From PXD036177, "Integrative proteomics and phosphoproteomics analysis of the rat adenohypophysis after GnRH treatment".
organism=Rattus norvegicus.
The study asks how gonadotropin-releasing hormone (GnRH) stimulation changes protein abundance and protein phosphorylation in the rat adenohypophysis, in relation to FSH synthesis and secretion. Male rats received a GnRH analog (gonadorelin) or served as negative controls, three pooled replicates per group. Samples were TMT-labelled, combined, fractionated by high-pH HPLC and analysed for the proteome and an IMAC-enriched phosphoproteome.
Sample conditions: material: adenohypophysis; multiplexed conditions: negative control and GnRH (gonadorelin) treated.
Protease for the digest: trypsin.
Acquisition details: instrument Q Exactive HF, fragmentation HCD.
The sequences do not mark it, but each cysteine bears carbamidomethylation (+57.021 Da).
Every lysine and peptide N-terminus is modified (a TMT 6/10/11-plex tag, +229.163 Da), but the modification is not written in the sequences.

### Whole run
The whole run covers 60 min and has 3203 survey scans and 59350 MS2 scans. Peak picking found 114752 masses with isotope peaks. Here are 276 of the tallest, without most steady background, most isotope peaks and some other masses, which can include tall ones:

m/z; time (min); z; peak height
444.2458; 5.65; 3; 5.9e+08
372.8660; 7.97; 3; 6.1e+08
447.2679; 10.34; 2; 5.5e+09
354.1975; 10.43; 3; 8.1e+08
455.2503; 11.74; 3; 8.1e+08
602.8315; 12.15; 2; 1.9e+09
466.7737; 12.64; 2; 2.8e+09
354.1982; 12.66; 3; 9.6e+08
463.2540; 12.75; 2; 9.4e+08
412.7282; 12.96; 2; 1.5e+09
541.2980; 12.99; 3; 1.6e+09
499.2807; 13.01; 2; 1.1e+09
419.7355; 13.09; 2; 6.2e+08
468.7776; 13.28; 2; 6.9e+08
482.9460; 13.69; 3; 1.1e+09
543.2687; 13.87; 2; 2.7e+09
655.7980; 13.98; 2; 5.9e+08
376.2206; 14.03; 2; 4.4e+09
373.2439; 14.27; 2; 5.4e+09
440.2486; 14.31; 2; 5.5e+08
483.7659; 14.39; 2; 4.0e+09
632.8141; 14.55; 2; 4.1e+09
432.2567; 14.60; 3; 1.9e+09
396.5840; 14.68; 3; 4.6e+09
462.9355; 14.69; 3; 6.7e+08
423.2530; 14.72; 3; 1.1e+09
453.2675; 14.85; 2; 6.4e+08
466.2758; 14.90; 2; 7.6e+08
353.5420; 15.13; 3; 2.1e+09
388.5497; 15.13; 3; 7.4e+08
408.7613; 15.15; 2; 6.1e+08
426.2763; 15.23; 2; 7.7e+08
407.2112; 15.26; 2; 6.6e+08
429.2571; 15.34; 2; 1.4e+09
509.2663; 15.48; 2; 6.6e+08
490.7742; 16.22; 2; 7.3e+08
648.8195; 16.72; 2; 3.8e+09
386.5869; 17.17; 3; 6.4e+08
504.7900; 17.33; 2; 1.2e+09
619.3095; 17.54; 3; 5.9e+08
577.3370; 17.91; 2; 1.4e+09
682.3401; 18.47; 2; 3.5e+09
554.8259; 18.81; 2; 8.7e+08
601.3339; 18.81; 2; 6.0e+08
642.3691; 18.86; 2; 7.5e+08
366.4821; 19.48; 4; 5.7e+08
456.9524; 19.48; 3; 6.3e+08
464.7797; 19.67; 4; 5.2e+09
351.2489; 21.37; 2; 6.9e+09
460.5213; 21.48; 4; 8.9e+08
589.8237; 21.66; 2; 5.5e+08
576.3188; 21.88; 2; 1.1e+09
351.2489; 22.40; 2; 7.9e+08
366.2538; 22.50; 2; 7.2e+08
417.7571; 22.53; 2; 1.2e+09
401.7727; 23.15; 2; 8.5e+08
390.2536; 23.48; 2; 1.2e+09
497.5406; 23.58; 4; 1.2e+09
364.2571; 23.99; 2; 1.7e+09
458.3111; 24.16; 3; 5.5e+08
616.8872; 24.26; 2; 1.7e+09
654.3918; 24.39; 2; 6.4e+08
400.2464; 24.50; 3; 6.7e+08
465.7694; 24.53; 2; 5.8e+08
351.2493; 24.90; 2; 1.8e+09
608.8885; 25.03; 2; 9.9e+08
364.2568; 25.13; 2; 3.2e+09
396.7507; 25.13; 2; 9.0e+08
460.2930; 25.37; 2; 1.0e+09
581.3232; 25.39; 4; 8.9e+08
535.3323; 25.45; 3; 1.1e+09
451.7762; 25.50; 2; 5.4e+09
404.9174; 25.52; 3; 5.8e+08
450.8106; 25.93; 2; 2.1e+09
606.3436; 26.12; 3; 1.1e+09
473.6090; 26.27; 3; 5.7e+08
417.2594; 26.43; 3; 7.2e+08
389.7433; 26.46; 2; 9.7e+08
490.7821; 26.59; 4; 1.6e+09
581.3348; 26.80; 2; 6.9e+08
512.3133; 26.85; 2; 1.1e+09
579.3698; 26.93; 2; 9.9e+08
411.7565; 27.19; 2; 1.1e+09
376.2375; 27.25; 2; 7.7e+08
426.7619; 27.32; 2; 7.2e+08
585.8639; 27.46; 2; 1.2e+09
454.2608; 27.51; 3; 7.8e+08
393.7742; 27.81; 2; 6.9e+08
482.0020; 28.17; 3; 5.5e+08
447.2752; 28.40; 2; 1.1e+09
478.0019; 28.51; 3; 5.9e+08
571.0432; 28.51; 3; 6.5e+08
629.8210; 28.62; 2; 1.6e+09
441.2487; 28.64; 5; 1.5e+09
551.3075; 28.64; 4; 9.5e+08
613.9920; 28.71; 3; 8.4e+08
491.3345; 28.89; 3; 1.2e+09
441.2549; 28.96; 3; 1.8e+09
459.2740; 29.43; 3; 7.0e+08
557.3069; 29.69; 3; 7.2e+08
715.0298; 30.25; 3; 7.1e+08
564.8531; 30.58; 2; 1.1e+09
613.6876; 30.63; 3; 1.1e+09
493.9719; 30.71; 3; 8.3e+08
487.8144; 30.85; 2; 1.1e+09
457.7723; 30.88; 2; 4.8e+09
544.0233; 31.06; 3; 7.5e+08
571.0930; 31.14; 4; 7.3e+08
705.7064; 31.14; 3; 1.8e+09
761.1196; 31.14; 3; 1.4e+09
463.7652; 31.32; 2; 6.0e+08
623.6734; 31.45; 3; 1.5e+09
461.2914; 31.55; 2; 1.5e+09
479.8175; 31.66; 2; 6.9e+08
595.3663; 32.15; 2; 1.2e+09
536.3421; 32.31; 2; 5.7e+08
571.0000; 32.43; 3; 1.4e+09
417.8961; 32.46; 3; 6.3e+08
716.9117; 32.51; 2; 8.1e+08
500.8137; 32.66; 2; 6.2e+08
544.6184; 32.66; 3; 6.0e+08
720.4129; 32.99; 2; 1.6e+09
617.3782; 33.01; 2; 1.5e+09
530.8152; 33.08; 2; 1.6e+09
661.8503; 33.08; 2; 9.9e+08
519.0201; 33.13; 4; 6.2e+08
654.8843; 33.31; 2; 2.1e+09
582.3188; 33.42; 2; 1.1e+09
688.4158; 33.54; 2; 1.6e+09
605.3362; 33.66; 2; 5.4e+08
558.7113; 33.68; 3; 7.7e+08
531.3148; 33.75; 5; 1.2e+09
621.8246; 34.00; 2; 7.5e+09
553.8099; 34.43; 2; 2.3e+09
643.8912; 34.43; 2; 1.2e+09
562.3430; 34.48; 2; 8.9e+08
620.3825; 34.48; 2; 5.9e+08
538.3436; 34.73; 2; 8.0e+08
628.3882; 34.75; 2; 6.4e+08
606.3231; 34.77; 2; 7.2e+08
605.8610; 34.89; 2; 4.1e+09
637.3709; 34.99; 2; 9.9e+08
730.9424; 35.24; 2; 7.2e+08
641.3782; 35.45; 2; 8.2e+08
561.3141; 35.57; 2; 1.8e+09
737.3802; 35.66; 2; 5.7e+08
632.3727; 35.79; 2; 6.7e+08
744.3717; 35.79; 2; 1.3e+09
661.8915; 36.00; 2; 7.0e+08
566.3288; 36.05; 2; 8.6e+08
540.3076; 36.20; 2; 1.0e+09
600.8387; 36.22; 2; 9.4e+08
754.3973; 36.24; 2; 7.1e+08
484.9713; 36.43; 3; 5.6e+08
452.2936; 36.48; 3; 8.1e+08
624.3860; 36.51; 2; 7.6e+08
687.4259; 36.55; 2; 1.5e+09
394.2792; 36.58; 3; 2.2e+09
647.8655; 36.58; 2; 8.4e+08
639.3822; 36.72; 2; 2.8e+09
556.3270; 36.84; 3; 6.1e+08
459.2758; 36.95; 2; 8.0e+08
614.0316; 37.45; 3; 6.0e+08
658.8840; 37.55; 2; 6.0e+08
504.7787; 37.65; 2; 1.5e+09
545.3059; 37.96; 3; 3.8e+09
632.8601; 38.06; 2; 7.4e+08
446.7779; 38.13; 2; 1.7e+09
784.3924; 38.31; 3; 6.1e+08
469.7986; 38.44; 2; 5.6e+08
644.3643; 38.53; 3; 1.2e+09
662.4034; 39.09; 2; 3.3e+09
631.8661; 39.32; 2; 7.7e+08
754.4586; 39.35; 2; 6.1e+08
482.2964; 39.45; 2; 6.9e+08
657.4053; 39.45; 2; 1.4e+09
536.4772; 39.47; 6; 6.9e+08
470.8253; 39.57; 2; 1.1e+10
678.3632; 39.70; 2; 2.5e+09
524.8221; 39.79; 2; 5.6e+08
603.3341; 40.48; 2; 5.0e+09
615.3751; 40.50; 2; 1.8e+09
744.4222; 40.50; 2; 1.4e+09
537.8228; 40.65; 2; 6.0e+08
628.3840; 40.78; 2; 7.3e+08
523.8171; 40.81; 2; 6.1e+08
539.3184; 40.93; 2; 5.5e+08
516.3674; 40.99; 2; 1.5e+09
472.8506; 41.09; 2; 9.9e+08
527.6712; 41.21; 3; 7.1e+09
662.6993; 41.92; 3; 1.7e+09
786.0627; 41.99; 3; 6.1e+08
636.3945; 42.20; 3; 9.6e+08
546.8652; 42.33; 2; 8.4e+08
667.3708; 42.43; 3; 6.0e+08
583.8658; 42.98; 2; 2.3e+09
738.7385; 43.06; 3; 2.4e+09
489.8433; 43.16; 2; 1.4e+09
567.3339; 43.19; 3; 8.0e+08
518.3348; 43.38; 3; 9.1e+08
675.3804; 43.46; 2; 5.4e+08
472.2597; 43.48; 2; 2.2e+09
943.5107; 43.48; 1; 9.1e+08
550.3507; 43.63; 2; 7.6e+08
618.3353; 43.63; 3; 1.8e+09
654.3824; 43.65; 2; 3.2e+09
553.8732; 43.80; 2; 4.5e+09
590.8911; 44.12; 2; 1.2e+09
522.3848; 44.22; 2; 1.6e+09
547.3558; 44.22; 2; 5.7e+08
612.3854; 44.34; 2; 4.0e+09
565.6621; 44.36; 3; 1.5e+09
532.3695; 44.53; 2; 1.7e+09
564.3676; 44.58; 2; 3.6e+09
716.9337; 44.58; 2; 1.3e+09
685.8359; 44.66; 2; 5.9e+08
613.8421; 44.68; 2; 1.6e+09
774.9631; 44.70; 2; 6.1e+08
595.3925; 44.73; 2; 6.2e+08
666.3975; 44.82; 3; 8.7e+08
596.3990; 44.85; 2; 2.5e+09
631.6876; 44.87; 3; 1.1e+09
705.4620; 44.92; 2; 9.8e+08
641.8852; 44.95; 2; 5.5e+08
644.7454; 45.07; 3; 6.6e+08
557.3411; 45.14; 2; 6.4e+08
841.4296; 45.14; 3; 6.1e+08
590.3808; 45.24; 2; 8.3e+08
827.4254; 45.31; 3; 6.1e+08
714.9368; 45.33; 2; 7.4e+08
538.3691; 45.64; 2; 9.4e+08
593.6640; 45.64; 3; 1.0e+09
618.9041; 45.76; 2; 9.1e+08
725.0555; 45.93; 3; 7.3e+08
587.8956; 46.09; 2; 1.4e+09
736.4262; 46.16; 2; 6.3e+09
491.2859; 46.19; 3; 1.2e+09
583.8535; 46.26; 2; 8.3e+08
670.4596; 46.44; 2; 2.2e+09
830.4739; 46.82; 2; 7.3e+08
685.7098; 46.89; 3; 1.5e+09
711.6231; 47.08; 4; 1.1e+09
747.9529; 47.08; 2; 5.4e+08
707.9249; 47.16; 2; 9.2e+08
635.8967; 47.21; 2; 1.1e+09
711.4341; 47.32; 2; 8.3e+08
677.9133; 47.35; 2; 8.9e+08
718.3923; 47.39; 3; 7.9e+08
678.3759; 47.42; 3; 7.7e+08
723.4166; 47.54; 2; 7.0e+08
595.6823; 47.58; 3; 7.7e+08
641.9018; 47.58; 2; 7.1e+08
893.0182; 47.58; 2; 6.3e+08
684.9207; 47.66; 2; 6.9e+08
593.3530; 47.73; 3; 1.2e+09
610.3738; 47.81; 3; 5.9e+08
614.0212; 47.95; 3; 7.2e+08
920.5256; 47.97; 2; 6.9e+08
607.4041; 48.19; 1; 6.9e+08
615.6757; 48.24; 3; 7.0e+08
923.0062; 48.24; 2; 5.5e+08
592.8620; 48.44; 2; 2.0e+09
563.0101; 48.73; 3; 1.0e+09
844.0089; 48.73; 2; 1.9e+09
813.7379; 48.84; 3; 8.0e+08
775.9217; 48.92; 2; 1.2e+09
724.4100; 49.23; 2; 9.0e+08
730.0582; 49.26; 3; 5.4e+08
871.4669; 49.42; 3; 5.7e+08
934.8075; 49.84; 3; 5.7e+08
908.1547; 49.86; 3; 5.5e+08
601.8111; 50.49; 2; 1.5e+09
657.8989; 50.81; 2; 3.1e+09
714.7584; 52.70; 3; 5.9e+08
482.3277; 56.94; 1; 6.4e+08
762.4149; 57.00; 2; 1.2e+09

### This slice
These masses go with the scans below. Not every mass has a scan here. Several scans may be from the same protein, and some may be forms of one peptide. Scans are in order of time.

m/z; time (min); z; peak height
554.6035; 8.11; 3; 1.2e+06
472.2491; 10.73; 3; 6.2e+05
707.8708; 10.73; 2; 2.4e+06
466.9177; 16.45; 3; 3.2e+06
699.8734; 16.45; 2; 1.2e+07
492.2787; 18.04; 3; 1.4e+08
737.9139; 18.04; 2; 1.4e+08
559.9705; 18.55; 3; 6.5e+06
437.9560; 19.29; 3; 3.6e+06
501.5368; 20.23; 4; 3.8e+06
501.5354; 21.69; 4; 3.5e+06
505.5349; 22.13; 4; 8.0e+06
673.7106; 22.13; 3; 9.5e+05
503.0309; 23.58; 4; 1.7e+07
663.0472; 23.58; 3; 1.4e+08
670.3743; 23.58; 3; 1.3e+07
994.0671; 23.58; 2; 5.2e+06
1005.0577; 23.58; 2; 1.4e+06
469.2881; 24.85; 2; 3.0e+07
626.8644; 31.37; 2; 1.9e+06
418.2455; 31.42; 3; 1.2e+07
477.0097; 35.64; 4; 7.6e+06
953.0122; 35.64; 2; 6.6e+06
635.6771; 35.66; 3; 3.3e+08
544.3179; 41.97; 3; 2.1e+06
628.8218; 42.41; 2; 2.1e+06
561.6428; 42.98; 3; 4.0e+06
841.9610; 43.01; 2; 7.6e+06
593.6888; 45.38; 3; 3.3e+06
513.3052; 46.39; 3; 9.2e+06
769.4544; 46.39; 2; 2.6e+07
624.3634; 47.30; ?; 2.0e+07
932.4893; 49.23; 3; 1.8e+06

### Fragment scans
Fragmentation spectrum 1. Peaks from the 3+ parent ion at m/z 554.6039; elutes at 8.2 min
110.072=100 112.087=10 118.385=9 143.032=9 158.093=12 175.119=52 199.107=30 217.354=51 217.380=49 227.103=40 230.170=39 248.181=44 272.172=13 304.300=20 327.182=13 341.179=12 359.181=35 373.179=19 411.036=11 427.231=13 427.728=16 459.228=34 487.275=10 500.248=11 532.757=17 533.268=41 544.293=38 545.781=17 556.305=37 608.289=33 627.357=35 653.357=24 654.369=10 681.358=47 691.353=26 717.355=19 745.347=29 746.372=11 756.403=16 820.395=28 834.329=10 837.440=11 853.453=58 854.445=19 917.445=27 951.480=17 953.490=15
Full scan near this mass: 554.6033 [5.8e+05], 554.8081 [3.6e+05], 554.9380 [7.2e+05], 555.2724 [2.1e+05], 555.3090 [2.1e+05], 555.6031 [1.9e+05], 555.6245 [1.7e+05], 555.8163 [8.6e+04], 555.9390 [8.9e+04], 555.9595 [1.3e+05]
What each peak is: {"immonium H": 110.072, "y8-CH4SO": 853.453, "y1": 175.119, "parent-CH4SO^3": 533.268, "whole tag": 230.170, "b4-CH4SO": 544.293, "y6-CH4SO": 627.357, "y8^2": 459.228, "b4": 608.289, "b5": 745.347, "y7": 820.395, "y8": 917.445, "y6": 691.353, "a5": 717.355, "b5^2": 373.179, "y8-CH4SO^2": 427.231, "y1-NH3": 158.093, "immonium R-NH3": 112.087}
Top hit: SM[Oxidation]SGHPEAAQM[Oxidation]VR, highly likely, 90%
Protein: Cytoskeleton-associated protein 5 (Ckap5, A0A8I6ALB1)

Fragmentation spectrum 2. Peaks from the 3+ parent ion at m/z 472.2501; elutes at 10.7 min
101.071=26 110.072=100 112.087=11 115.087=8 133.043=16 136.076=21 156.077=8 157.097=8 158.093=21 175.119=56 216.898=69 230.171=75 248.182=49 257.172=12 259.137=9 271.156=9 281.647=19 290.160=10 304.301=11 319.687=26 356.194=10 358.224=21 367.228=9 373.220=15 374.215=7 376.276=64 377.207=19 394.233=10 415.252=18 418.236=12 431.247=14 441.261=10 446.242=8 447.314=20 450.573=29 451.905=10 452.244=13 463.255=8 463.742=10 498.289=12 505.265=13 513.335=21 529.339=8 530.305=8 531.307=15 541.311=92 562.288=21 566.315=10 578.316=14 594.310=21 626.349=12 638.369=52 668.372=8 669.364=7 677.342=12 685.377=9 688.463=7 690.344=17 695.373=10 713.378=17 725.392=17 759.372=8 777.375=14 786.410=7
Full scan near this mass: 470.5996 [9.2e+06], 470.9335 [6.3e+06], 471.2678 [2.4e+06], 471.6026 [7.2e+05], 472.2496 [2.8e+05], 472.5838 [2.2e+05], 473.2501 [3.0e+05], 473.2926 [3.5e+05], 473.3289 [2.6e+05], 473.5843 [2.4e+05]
What each peak is: {"y5": 541.311, "whole tag": 230.171, "y1": 175.119, "y6": 638.369, "immonium Q": 101.071, "y6^2": 319.687, "y1-NH3": 158.093, "b3": 562.288, "b1": 377.207, "b4": 690.344, "y7": 725.392, "b5-CH4SO": 713.378, "y3": 373.220, "b5": 777.375, "b2": 505.265, "b4-CH4SO": 626.349, "b3-CH4SO": 498.289, "immonium R-NH3": 112.087, "y3-NH3": 356.194, "y5^2": 271.156, "y2-NH3": 259.137, "b5-H2O": 759.372}
Top hit: M[Oxidation]QGQSPPAPTR, almost certain, 99%
Protein: Cytoskeleton-associated protein 5 (Ckap5, A0A8I6ALB1)

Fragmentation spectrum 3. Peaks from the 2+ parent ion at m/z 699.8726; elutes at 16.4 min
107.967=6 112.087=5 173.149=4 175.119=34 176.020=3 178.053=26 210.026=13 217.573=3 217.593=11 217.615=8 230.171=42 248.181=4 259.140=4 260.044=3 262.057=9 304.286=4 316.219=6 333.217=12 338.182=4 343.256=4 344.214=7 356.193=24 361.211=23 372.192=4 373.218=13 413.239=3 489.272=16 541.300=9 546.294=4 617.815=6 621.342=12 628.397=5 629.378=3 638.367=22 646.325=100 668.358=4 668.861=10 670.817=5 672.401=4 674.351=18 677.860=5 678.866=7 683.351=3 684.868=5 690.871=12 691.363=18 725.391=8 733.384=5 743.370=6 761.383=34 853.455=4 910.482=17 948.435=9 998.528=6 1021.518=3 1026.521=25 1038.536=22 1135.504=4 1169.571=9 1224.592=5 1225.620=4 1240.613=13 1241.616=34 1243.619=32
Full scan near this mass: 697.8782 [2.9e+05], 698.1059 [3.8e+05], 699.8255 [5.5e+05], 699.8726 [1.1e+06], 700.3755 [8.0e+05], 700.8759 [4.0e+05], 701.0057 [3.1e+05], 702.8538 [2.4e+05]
Compared with scan 2, the neutral mass is about 16.00 Da lighter. Recurring here: scan 2's y1, y3, y5, y6 and y7. Shifted by that mass: scan 2's b1 to 361.211, b2 to 489.272, b3 to 546.294, b4 to 674.351, b5 to 761.383.
What each peak is: {"whole tag": 230.171, "b5": 761.383, "y1": 175.119, "b8": 1026.521, "y3-NH3": 356.193, "b1": 361.211, "y6": 638.367, "y10": 1038.536, "b4": 674.351, "parent-NH3^2": 691.363, "y9": 910.482, "b2": 489.272, "y3": 373.218, "y6-NH3": 621.342, "a1": 333.217, "parent-H2O^2": 690.871, "y5": 541.300, "y7": 725.391, "a8": 998.528, "b5-H2O": 743.370, "a5": 733.384, "immonium R-NH3": 112.087, "b3": 546.294, "y2-NH3": 259.140, "y8": 853.455, "y10-NH3": 1021.518}
Top hit: MQGQSPPAPTR, almost certain, 99%
Protein: Cytoskeleton-associated protein 5 (Ckap5, A0A8I6ALB1)

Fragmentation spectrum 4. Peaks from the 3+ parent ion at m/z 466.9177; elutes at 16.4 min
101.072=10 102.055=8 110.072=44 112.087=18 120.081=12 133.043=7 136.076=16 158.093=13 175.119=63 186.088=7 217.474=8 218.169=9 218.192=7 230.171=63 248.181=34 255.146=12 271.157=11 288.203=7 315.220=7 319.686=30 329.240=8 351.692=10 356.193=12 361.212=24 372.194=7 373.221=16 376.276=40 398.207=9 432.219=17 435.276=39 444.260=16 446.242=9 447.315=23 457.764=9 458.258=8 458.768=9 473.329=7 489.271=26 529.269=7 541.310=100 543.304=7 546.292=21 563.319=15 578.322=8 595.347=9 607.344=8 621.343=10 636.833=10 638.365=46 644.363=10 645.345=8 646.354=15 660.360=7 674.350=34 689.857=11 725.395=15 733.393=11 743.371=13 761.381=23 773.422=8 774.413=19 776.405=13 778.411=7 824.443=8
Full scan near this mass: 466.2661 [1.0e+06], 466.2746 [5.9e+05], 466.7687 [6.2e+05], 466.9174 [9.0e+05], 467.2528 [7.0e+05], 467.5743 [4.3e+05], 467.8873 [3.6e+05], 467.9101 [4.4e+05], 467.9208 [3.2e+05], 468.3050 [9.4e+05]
Same neutral mass as scan 3, at another charge and at about the same time. Recurring here: scan 3's b3, b4, b5, y1, y3, y5, y6 and y7.
What each peak is: {"y5": 541.310, "y1": 175.119, "whole tag": 230.171, "y6": 638.365, "b4": 674.350, "y6^2": 319.686, "b2": 489.271, "b1": 361.212, "b5": 761.381, "b3": 546.292, "immonium R-NH3": 112.087, "y4": 444.260, "y3": 373.221, "y7": 725.395, "a4": 646.354, "b5-H2O": 743.371, "y1-NH3": 158.093, "y3-NH3": 356.193, "y5^2": 271.157, "a5": 733.393, "immonium Q": 101.072, "y6-NH3": 621.343, "QG internal": 186.088, "b3-NH3": 529.269}
Top hit: MQGQSPPAPTR, almost certain, 99%
Protein: Cytoskeleton-associated protein 5 (Ckap5, A0A8I6ALB1)

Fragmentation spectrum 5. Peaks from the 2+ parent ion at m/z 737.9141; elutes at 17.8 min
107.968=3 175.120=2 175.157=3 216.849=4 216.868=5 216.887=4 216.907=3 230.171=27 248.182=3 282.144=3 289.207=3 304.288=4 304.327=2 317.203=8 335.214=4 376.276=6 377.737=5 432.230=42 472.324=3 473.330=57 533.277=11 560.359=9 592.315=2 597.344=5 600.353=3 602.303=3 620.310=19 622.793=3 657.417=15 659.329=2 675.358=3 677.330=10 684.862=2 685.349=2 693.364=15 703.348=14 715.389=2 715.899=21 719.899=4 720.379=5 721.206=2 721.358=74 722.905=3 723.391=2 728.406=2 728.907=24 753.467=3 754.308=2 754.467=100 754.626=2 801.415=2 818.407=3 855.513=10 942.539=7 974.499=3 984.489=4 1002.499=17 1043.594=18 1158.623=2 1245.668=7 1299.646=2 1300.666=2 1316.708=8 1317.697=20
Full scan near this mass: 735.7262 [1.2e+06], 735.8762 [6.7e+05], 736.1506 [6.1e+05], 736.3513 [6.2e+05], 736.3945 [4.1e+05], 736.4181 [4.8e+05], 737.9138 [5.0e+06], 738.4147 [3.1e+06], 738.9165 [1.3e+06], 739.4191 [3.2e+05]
What each peak is: {"y5": 754.467, "b5": 721.358, "y2": 473.330, "b2": 432.230, "whole tag": 230.171, "parent-H2O^2": 728.907, "b4": 620.310, "y8": 1043.594, "b8": 1002.499, "a5": 693.364, "y4": 657.417, "b5-H2O": 703.348, "b3": 533.277, "y6": 855.513, "y3": 560.359, "b1": 317.203, "y7": 942.539, "y1": 376.276, "y5^2": 377.737, "b8-H2O": 984.489, "b4-H2O": 602.303, "a8": 974.499, "b6": 818.407, "PPS internal": 282.144, "a1": 289.207, "a4": 592.315, "y9": 1158.623}
Top hit: SDTSTPPSPK, almost certain, 99%
Protein: Calnexin (Canx, P35565)

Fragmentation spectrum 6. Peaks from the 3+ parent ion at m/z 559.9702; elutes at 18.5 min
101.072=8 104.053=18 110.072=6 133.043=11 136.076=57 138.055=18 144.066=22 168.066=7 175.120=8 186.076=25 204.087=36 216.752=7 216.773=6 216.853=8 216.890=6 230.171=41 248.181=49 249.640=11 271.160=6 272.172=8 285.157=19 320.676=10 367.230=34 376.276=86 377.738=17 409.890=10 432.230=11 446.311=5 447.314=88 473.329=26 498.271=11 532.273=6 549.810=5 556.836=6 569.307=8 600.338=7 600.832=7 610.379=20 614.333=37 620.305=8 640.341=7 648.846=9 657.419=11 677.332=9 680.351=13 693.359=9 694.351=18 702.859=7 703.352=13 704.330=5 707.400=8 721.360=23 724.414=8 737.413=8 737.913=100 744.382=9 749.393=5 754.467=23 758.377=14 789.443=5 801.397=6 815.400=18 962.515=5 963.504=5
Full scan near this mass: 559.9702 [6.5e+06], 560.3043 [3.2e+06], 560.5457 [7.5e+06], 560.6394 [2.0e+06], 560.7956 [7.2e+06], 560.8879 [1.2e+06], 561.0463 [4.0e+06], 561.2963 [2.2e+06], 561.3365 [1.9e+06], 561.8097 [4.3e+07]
What each peak is: {"Y0^2": 737.913, "y1": 376.276, "whole tag": 230.171, "HexNAc oxonium": 204.087, "y2": 473.329, "HexNAc-H2O oxonium": 186.076, "y5": 754.467, "b5": 721.360, "HexNAc fragment oxonium": 144.066, "HexNAc fragment oxonium": 138.055, "y5^2": 377.738, "b5-H2O": 703.352, "b2": 432.230, "y4": 657.419, "a5": 693.359, "b4": 620.305, "y3-NH3^2": 272.172, "HexNAc-2H2O oxonium": 168.066}
Top hit: SDTSTPPSPK with O-linked sugar of composition HexNAc1 (+203.079 Da) (unlocalised), highly likely, 90%
Protein: Calnexin (Canx, P35565)

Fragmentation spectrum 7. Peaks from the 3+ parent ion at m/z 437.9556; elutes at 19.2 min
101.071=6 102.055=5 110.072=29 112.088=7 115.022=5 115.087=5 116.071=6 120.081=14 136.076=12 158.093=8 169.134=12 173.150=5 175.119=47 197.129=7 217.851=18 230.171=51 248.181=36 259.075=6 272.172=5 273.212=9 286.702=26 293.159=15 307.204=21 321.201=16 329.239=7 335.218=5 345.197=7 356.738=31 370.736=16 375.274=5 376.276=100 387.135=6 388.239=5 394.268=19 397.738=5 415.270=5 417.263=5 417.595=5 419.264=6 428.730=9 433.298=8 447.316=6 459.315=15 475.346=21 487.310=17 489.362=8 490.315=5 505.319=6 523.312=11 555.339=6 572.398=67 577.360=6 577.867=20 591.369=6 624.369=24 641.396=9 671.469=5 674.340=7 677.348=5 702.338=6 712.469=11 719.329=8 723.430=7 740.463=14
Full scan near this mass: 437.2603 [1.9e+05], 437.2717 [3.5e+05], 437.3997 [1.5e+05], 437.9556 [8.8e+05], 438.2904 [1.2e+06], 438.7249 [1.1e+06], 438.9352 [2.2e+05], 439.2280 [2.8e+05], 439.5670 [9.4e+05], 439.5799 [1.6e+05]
What each peak is: {"y1": 376.276, "y3": 572.398, "whole tag": 230.171, "y3^2": 286.702, "b4-NH3": 624.369, "y2": 475.346, "b4^2": 321.201, "b5^2": 370.736, "b5": 740.463, "a5": 712.469, "b4": 641.396, "immonium R-NH3": 112.088, "b5-NH3": 723.430, "b6^2": 419.264, "y4": 671.469, "y6^2": 415.270}
Top hit: RPSAVPVK, almost certain, 99%
Protein: Cytoskeleton-associated protein 5 (Ckap5, A0A8I6ALB1)

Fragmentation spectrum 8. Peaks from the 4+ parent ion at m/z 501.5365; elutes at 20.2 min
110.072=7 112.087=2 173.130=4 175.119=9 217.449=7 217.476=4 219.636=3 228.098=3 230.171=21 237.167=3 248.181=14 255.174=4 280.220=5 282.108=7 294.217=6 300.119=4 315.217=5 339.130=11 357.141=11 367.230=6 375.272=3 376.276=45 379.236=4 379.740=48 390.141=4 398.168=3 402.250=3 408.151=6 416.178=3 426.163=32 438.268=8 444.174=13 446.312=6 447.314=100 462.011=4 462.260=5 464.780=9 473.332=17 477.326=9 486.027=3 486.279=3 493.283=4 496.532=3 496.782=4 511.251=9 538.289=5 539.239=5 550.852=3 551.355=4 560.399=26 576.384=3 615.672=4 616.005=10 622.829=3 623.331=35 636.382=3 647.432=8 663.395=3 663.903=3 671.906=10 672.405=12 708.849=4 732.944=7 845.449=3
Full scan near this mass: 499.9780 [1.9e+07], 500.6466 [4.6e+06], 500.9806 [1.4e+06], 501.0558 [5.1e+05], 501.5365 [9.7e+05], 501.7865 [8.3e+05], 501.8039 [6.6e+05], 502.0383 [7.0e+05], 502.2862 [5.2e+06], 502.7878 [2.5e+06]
What each peak is: {"y4^2": 379.740, "y1": 376.276, "b6^2": 623.331, "whole tag": 230.171, "y2": 473.332, "b4^2": 464.780, "b1^2": 294.217, "y3^2": 315.217, "y6^2": 538.289, "y9^2": 708.849, "y2^2": 237.167, "immonium R-NH3": 112.087}
Top hit: KPEDW[Oxidation]DERPK, more likely than not, 65%; or none of these, less likely, 35%
Protein: Calnexin (Canx, P35565), if the peptide is right

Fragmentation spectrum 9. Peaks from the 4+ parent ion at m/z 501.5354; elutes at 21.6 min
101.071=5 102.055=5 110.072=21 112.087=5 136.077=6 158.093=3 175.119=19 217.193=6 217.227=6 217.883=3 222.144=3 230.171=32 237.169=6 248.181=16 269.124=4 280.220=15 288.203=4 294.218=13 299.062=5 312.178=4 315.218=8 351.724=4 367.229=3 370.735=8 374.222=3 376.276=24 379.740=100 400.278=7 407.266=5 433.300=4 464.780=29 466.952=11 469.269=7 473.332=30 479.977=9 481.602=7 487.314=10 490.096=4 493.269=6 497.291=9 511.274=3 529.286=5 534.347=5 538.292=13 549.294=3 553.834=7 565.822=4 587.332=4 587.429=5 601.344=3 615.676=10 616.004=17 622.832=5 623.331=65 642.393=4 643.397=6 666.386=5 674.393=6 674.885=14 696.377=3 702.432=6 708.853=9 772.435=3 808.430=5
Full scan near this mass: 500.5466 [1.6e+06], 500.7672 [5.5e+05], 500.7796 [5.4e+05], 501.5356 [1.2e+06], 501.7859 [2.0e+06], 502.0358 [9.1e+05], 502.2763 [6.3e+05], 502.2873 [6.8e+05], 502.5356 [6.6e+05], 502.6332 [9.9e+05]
What each peak is: {"y4^2": 379.740, "b6^2": 623.331, "whole tag": 230.171, "y2": 473.332, "b4^2": 464.780, "y1": 376.276, "b1^2": 294.218, "y6^2": 538.292, "y9^2": 708.853, "y3^2": 315.218, "y4-H2O^2": 370.735, "y2^2": 237.169, "b1": 587.429, "b3^2": 407.266, "y6-H2O^2": 529.286, "immonium R-NH3": 112.087, "immonium E": 102.055, "b5^2": 565.822}
Top hit: KPEDW[Oxidation]DERPK, highly likely, 90%
Protein: Calnexin (Canx, P35565)

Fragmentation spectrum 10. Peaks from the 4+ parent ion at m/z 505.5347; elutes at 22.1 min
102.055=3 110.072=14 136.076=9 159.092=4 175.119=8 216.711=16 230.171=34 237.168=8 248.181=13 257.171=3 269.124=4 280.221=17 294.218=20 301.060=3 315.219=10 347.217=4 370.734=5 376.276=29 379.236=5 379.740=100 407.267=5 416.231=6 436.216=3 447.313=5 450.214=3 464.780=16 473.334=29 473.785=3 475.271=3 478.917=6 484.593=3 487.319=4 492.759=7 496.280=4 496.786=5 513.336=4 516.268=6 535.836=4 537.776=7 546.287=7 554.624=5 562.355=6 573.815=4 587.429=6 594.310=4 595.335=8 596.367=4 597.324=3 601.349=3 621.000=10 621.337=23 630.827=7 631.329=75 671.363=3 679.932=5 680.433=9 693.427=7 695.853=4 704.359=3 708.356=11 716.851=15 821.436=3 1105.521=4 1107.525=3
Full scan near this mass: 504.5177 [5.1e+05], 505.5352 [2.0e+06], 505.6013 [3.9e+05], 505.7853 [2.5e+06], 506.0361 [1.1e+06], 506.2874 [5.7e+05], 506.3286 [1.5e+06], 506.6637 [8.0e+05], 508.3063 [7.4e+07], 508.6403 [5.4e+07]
Compared with scan 9, the neutral mass is about 16.00 Da heavier. Recurring here: scan 9's b1^2, b3^2, b4^2, y1, y2, y2^2, y3^2 and y4^2. Shifted by that mass, divided by the ion's charge: that scan's b5^2 to 573.815, b6^2 to 631.329, y6^2 to 546.287, y9^2 to 716.851.
What each peak is: {"y4^2": 379.740, "b6^2": 631.329, "whole tag": 230.171, "y1": 376.276, "y2": 473.334, "b1^2": 294.218, "b4^2": 464.780, "y9^2": 716.851, "y3^2": 315.219, "y2^2": 237.168, "y6^2": 546.287, "y6-NH3^2": 537.776, "b1": 587.429, "b8^3": 516.268, "b3^2": 407.267, "y4-H2O^2": 370.734, "b5^2": 573.815, "immonium W": 159.092, "b7^2": 695.853, "immonium E": 102.055}
Top hit: KPEDW[Dioxidation]DERPK, highly likely, 90%
Protein: Calnexin (Canx, P35565)

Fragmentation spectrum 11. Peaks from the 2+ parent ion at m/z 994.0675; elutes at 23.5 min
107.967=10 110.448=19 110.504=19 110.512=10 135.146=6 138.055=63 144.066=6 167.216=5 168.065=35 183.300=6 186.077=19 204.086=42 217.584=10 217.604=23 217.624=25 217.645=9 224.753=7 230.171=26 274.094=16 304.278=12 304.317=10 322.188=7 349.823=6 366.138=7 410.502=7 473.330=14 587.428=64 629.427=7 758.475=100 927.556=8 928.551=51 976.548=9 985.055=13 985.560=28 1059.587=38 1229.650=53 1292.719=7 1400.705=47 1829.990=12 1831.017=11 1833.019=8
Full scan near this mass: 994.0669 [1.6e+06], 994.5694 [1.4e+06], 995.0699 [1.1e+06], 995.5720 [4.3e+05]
What each peak is: {"y4": 758.475, "b1": 587.428, "b6": 1229.650, "b4": 928.551, "y9": 1400.705, "y6": 1059.587, "parent-NH3^2": 985.560, "whole tag": 230.171, "y2": 473.330, "parent-H2O^2": 985.055, "y3": 629.427}
Top hit: KPEDWDERPK, almost certain, 99%
Protein: Calnexin (Canx, P35565)

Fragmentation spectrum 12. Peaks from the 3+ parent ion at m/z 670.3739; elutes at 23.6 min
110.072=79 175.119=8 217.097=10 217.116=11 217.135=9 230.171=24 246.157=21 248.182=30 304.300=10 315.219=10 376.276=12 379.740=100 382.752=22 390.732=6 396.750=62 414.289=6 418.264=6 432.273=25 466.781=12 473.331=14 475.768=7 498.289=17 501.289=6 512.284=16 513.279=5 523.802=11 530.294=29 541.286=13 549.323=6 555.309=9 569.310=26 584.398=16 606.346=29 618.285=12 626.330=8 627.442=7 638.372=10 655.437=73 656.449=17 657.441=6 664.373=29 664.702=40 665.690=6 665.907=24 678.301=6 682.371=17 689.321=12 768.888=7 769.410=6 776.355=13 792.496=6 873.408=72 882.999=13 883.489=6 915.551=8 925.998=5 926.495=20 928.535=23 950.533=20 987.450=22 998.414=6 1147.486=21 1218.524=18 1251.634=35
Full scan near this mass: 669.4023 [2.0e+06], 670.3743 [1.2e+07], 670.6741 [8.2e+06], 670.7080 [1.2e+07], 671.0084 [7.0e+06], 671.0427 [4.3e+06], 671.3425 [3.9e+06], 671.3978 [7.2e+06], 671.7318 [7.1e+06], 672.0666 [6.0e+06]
Relative to scan 11, this peptide measures about 21.98 Da heavier. Recurring here: scan 11's y2. Moved by the same mass: that scan's b4 to 950.533, b6 to 1251.634.
What each peak is: {"y4^2": 379.740, "parent-NH3^3": 664.702, "b6": 1251.634, "y6^2": 530.294, "parent-H2O^3": 664.373, "whole tag": 230.171, "b4": 950.533, "y2": 473.331, "y1": 376.276, "y3^2": 315.219, "b6^2": 626.330, "b4^2": 475.768, "b8^2": 768.888}
Top hit: KPEDWDERPK with a sodium ion in place of a proton (+21.982 Da) (unlocalised), highly likely, 90%
Protein: Calnexin (Canx, P35565)

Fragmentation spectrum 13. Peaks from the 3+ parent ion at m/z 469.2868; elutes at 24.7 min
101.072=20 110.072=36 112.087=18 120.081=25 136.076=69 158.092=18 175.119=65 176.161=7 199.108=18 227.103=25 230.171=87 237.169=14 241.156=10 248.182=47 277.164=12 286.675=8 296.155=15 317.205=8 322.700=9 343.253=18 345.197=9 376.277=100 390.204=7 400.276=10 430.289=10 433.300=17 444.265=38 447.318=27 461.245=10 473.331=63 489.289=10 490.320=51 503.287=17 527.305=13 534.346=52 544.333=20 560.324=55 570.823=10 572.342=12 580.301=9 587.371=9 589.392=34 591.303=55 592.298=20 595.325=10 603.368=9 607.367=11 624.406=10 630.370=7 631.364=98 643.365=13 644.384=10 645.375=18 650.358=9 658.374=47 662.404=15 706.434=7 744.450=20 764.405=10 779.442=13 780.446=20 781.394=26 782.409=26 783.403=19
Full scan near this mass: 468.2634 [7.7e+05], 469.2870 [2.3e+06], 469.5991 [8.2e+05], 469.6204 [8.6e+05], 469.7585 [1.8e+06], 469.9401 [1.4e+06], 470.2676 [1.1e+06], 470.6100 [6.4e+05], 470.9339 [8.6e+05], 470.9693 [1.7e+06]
What each peak is: no assignments
Top hit: no reliable match

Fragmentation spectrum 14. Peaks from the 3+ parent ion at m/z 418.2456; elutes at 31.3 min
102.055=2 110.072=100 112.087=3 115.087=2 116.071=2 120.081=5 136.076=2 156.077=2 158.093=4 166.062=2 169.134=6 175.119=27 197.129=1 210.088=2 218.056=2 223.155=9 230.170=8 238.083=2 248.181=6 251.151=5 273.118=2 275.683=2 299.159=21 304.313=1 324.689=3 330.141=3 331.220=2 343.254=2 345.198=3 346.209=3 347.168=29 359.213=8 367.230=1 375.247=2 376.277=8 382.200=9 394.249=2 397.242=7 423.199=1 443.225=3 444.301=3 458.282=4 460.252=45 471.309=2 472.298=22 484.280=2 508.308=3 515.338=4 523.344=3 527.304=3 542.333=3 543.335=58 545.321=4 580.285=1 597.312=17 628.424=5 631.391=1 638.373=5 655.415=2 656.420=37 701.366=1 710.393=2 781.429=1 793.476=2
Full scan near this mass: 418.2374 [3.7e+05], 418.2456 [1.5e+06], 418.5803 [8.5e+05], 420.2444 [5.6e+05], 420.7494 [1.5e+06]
What each peak is: {"immonium H": 110.072, "b3": 543.335, "y4": 460.252, "b4": 656.420, "y3": 347.168, "y1": 175.119, "b2": 472.298, "y5^2": 299.159, "y5": 597.312, "IH-CO internal": 223.155, "b1": 359.213, "whole tag": 230.170, "b5^2": 397.242, "IH internal": 251.151, "a4": 628.424, "y1-NH3": 158.093, "a3": 515.338, "a2": 444.301, "immonium R-NH3": 112.087, "y4-NH3": 443.225, "y3-NH3": 330.141, "y2-NH3": 273.118, "y6": 710.393, "immonium E": 102.055, "a1": 331.220, "b5": 793.476, "y5-NH3": 580.285, "HIGD internal": 423.199, "y7": 781.429}
Top hit: EIAIHIGDR, almost certain, 99%
Protein: Cytoskeleton-associated protein 5 (Ckap5, A0A8I6ALB1)

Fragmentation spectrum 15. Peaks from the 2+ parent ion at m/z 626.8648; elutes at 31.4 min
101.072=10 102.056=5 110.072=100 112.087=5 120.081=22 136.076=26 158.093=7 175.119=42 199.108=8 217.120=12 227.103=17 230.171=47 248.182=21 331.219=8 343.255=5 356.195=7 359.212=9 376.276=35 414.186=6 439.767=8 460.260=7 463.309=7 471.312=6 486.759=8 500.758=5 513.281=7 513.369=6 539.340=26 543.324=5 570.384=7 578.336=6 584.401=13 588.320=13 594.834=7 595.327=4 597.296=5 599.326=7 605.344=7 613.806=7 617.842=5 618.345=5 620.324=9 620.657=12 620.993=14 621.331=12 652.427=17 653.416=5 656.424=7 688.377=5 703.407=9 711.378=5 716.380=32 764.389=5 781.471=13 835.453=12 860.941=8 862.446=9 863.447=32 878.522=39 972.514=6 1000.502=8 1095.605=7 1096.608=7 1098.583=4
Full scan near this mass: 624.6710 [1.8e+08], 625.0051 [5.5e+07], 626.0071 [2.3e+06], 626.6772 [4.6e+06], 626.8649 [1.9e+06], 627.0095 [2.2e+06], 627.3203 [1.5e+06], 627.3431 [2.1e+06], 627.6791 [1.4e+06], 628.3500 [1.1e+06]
Same neutral mass as scan 14, at another charge and at about the same time. Shared peaks include that scan's b1, b3, b4, y1 and y4.
What each peak is: {"immonium H": 110.072, "whole tag": 230.171, "y1": 175.119, "b1": 359.212, "a1": 331.219, "b4": 656.424, "y4": 460.260, "y1-NH3": 158.093, "immonium E": 102.056, "parent-NH3^2": 618.345, "immonium R-NH3": 112.087, "b3": 543.324}
Top hit: EIAIHIGDR, highly likely, 95%
Protein: Cytoskeleton-associated protein 5 (Ckap5, A0A8I6ALB1)

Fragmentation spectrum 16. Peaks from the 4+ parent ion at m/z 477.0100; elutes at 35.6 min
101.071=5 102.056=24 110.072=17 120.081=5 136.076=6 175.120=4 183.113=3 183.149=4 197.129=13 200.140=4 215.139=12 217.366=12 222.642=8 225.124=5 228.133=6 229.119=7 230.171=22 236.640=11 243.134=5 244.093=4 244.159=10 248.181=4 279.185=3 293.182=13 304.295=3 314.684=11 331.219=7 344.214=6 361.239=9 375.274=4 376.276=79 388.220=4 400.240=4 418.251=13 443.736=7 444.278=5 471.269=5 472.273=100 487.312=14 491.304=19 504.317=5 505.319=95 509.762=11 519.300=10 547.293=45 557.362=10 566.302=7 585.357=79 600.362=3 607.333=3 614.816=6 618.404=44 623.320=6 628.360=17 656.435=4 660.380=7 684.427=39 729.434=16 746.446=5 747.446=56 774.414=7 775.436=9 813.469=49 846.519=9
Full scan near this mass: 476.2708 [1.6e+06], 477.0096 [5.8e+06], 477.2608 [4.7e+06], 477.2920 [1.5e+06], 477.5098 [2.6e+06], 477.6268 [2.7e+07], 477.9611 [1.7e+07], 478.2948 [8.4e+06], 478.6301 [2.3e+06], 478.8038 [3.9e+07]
What each peak is: {"y1": 376.276, "b3": 547.293, "immonium E": 102.056, "whole tag": 230.171, "y2": 491.304, "immonium H": 110.072, "y3": 628.360, "b2": 418.251, "y6^2": 509.762, "y3^2": 314.684, "a3": 519.300, "y4": 775.436, "b4": 660.380, "y5-NH3^2": 443.736, "b5": 774.414, "y7^2": 566.302, "b1": 331.219, "y8-NH3^2": 614.816, "y8^2": 623.320, "immonium F": 120.081, "immonium Q": 101.071, "b2-H2O": 400.240, "y4^2": 388.220}
Top hit: TSELNLDQFHDK, almost certain, 99%
Protein: Calnexin (Canx, P35565)
Further peaks fit a co-eluting peptide: NQLVEIEK, 3+, precursor 477.63. Ions: b2 472.273, y2 505.319, b3 585.357, y3 618.404, b4 684.427, y4 747.446, b5 813.469, y5 846.519

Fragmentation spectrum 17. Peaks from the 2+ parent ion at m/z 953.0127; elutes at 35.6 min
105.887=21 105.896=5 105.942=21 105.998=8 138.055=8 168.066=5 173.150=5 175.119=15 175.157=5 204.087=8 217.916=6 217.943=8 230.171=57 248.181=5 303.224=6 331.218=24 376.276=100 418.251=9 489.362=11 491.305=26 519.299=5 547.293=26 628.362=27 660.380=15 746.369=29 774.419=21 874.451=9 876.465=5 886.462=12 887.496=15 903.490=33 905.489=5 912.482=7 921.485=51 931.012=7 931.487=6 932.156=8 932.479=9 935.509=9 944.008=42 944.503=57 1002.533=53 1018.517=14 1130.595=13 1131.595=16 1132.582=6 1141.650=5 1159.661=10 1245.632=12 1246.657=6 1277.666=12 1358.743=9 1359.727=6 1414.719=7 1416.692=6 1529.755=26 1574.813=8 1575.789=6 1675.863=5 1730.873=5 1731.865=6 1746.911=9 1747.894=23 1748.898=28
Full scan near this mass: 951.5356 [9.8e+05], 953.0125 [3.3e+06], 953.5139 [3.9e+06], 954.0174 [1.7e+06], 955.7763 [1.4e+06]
The same neutral mass as scan 16, in a different charge state and at about the same time. Shared peaks include scan 16's b1, b2, b3, b4, b5, y1, y2 and y3.
What each peak is: {"y1": 376.276, "parent-NH3^2": 944.503, "whole tag": 230.171, "b7": 1002.533, "parent-H2O^2": 944.008, "y5": 903.490, "y3": 628.362, "b3": 547.293, "b11": 1529.755, "y2": 491.305, "b1": 331.218, "b5": 774.419, "y7": 1131.595, "b4": 660.380, "b6": 887.496, "y6": 1018.517, "b8": 1130.595, "y8": 1245.632, "b9": 1277.666, "y5-NH3": 886.462, "y9": 1358.743, "b2": 418.251, "y11": 1574.813, "b10": 1414.719, "a1": 303.224, "a3": 519.299}
Top hit: TSELNLDQFHDK, almost certain, 99%
Protein: Calnexin (Canx, P35565)

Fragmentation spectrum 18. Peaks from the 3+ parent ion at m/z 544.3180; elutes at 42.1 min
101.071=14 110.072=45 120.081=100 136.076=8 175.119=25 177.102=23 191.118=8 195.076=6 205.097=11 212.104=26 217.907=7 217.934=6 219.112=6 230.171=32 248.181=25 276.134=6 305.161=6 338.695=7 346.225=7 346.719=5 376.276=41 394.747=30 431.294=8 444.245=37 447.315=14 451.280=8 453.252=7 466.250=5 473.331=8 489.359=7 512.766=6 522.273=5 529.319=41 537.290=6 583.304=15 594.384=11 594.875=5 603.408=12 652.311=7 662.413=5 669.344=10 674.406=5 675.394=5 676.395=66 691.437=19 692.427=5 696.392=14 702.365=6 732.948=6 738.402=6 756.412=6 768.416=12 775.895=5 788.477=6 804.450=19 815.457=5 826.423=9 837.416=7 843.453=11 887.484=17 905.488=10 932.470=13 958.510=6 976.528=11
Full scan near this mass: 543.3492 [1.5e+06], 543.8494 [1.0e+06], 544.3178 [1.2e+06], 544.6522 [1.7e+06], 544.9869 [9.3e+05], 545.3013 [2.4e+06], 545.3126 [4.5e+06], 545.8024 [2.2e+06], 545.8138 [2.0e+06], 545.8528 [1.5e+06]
What each peak is: {"immonium F": 120.081, "immonium H": 110.072, "y1": 376.276, "whole tag": 230.171, "y5^2": 394.747, "y4": 691.437, "b3": 583.304, "b4": 696.392, "y2": 447.315, "y3": 594.384, "b5": 843.453, "y4^2": 346.225, "y5": 788.477, "y4-NH3": 674.406}
Top hit: HSELFPPFAK, almost certain, 99%
Protein: Ribosomal protein S6 kinase delta-1 (Rps6kc1, A0A0G2KB60)

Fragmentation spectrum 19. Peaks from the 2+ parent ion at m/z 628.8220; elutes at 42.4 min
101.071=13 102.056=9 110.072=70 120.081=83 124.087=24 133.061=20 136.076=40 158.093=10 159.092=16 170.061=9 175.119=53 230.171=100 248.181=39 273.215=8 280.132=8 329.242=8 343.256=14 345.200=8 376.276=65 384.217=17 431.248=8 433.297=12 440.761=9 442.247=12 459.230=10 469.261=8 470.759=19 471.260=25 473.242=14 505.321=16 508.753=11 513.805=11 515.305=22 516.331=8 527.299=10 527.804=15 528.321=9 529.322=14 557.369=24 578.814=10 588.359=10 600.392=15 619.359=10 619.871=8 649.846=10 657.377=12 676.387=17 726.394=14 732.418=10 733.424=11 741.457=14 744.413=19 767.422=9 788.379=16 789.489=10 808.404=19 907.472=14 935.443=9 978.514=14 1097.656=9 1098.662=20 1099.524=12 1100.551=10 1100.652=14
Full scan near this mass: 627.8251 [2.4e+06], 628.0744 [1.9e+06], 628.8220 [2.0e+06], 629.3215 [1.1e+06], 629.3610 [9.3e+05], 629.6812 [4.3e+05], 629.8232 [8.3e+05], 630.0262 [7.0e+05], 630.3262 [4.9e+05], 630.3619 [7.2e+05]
What each peak is: {"whole tag": 230.171, "immonium F": 120.081, "y1": 175.119, "b5": 788.379, "y1-NH3": 158.093, "immonium E": 102.056, "b6": 935.443, "b2": 431.248, "y3": 469.261}
Top hit: NSPMEFFR, highly likely, 95%
Protein: Ribosomal protein S6 kinase delta-1 (Rps6kc1, A0A0G2KB60)

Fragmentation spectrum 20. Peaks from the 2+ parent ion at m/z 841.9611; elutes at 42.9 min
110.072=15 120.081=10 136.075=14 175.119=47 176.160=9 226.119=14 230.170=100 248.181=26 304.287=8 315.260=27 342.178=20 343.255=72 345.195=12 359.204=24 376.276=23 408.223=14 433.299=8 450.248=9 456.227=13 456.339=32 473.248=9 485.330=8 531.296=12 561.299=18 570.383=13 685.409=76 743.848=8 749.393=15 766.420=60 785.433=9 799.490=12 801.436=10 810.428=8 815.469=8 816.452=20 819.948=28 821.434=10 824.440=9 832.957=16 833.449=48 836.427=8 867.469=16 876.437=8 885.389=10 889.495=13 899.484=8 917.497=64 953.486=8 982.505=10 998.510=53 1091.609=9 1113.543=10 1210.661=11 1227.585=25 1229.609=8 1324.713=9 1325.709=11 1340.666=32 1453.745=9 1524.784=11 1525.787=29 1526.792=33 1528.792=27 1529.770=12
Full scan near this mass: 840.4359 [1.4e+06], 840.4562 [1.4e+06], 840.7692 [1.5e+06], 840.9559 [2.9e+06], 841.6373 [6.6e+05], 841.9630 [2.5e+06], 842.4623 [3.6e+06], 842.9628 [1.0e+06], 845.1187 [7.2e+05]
What each peak is: {"whole tag": 230.170, "b4": 685.409, "b1": 343.255, "b6": 917.497, "y7": 766.420, "y9": 998.510, "parent-NH3^2": 833.449, "y1": 175.119, "y12": 1340.666, "b2": 456.339, "a1": 315.260, "y11": 1227.585, "y3": 359.204, "y3-NH3": 342.178, "b5": 816.452, "y8": 867.469, "parent-H2O^2": 832.957, "y7-NH3": 749.393, "PPVN internal": 408.223, "b3": 570.383, "b10 13C": 1325.709, "b9": 1210.661, "y10": 1113.543, "y4": 473.248, "b10": 1324.713, "b6-H2O": 899.484}
Top hit: LLNDMTPPVNPSR, almost certain, 99%
Protein: Calnexin (Canx, P35565)

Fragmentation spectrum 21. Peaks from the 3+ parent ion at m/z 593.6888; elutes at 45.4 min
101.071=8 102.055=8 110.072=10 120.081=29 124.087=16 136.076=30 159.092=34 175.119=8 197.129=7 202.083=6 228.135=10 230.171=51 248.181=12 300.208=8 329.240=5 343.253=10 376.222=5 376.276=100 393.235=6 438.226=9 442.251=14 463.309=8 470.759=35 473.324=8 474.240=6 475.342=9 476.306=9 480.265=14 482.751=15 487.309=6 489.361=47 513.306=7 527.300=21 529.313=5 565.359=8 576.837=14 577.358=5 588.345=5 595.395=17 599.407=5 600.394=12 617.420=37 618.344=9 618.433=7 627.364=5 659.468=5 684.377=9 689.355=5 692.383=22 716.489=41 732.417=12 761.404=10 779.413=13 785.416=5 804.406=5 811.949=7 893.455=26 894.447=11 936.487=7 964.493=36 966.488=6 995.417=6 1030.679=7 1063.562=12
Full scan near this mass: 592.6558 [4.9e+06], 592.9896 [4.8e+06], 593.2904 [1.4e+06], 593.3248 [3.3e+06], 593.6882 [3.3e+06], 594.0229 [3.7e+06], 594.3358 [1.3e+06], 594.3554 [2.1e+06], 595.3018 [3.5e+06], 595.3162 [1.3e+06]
What each peak is: {"y1": 376.276, "whole tag": 230.171, "y2": 489.361, "y4": 716.489, "y3": 617.420, "b7": 964.493, "immonium F": 120.081, "b6": 893.455, "b4": 692.383, "b5": 779.413, "y3-NH3": 600.394, "b8": 1063.562, "b5-H2O": 761.404, "VQ internal": 228.135, "b2": 476.306, "immonium Q": 101.071, "SN internal": 202.083, "y3-H2O": 599.407, "b3": 577.358}
Top hit: FVTDSNAVVQLK, almost certain, 99%
Protein: Cytoskeleton-associated protein 5 (Ckap5, A0A8I6ALB1)

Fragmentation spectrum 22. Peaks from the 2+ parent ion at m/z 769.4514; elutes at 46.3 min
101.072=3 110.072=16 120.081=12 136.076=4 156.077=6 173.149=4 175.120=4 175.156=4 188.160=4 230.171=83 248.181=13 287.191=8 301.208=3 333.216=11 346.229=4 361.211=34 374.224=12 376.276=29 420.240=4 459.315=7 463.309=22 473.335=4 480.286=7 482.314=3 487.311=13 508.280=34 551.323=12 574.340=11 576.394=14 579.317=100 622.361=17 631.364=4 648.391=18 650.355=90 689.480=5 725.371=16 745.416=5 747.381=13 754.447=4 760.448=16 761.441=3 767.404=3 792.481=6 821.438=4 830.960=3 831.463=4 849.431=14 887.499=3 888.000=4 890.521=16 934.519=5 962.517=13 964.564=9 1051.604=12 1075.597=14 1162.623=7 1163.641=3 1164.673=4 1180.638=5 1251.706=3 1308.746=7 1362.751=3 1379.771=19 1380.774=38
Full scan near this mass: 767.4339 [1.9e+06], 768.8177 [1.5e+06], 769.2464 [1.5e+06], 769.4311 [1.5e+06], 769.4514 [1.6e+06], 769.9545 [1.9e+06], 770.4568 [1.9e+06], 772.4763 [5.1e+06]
What each peak is: {"whole tag": 230.171, "y1": 376.276, "y2": 463.309, "parent-H2O^2": 760.448, "y5-NH3": 890.521, "y3": 576.394, "b6": 849.431, "b8": 1075.597, "b3": 487.311, "b7": 962.517, "y7": 1051.604, "b2": 374.224, "b4": 574.340, "y6": 964.564, "b1": 287.191, "b9": 1162.623, "a3": 459.315, "y4": 689.480, "a7": 934.519, "y8": 1164.673, "b5": 631.364, "a2": 346.229, "a6": 821.438, "y9": 1251.706}
Top hit: GSLSGW[Dioxidation]ILSK, highly likely, 90%
Protein: Calnexin (Canx, P35565)

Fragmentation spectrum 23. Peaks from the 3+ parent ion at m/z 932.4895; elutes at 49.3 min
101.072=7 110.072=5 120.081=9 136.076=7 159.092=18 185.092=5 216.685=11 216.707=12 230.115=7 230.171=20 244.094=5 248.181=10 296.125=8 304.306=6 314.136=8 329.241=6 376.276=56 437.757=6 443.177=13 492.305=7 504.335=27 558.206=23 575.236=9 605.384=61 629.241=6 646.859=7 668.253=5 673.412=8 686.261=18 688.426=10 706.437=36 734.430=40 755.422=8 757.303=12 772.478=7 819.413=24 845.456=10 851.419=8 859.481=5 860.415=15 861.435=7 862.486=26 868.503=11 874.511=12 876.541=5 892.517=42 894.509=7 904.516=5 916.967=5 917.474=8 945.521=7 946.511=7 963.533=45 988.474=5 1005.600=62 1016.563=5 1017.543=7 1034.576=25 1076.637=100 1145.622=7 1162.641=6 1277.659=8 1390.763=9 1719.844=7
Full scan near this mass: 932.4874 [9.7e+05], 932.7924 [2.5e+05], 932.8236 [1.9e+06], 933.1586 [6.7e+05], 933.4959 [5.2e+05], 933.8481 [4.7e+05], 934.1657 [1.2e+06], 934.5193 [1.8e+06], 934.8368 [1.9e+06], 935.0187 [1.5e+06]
What each peak is: {"b7": 1076.637, "b6": 1005.600, "b3": 605.384, "y1": 376.276, "y6": 963.533, "b5": 892.517, "y4": 734.430, "b4": 706.437, "y2": 504.335, "y5": 862.486, "y7": 1034.576, "PSEED internal": 558.206, "whole tag": 230.171, "immonium W": 159.092, "PSEEDQ internal": 686.261, "y13^2": 860.415, "PSEE internal": 443.177, "b5-H2O": 874.511, "y5-NH3": 845.456, "b4-H2O": 688.426, "PSE-H2O internal": 296.125, "y9": 1277.659, "y13-H2O^2": 851.419, "PSE internal": 314.136, "immonium Y": 136.076, "y6-H2O": 945.521, "y13": 1719.844, "b2": 492.305, "y6-NH3": 946.511, "immonium Q": 101.072, "TQ internal": 230.115, "y7-NH3": 1017.543, "y8": 1162.641, "b1": 329.241, "DQ internal": 244.094, "y7-H2O": 1016.563, "PS internal": 185.092}
Top hit: VYLTWLAPSEEDQATQETQK, almost certain, 99%
Protein: Beta 3-glucosyltransferase (B3glct, A0ABK0LW29)

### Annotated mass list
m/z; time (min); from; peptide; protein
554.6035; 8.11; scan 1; SM[Oxidation]SGHPEAAQM[Oxidation]VR; Ckap5
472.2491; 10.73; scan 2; M[Oxidation]QGQSPPAPTR; Ckap5
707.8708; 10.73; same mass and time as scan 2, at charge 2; M[Oxidation]QGQSPPAPTR; Ckap5
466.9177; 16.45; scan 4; MQGQSPPAPTR; Ckap5
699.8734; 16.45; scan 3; MQGQSPPAPTR; Ckap5
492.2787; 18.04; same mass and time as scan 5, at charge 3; SDTSTPPSPK; Canx
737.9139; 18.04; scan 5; SDTSTPPSPK; Canx
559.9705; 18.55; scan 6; SDTSTPPSPK with O-linked sugar of composition HexNAc1 (+203.079 Da); the site is not settled; Canx
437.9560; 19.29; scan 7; RPSAVPVK; Ckap5
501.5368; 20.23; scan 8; KPEDW[Oxidation]DERPK (uncertain); Canx, if the peptide is right
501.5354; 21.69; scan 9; KPEDW[Oxidation]DERPK; Canx
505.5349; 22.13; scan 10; KPEDW[Dioxidation]DERPK; Canx
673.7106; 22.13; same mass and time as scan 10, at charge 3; KPEDW[Dioxidation]DERPK; Canx
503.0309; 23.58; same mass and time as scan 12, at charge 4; KPEDWDERPK + a sodium ion in place of a proton (+21.982 Da) (site open); Canx
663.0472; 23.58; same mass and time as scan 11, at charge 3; KPEDWDERPK; Canx
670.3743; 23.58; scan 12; KPEDWDERPK with a sodium ion in place of a proton (+21.982 Da) (unlocalised); Canx
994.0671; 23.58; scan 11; KPEDWDERPK; Canx
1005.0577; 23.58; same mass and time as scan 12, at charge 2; KPEDWDERPK, carrying a sodium ion in place of a proton (+21.982 Da) at an undetermined site; Canx
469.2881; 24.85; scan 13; unknown; -
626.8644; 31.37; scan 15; EIAIHIGDR; Ckap5
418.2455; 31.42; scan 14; EIAIHIGDR; Ckap5
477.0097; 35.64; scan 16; TSELNLDQFHDK; Canx
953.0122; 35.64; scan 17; TSELNLDQFHDK; Canx
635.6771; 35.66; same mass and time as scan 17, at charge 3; TSELNLDQFHDK; Canx
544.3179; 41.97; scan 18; HSELFPPFAK; Rps6kc1
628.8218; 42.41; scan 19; NSPMEFFR; Rps6kc1
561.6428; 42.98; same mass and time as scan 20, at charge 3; LLNDMTPPVNPSR; Canx
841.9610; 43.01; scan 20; LLNDMTPPVNPSR; Canx
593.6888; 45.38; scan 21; FVTDSNAVVQLK; Ckap5
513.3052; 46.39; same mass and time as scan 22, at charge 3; GSLSGW[Dioxidation]ILSK; Canx
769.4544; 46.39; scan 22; GSLSGW[Dioxidation]ILSK; Canx
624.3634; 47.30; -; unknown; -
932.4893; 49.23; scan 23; VYLTWLAPSEEDQATQETQK; B3glct

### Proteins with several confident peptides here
- Scans 1, 2, 3, 4, 7, 14, 15 and 21: 5 peptides of Cytoskeleton-associated protein 5 (Ckap5, A0A8I6ALB1). These scans cover residues 56-67, 812-822, 1370-1378, 1426-1433 and 1477-1489 of its 2040 residues.
- Scans 5, 6, 9, 10, 11, 12, 16, 17, 20 and 22: 5 peptides of Calnexin (Canx, P35565). These scans cover residues 49-58, 79-88, 172-183, 263-275 and 284-293 of its 591 residues. Scan 8 may belong here too.
- Scans 18 and 19: 2 peptides of Ribosomal protein S6 kinase delta-1 (Rps6kc1, A0A0G2KB60). These scans cover residues 74-83 and 590-597 of its 1045 residues.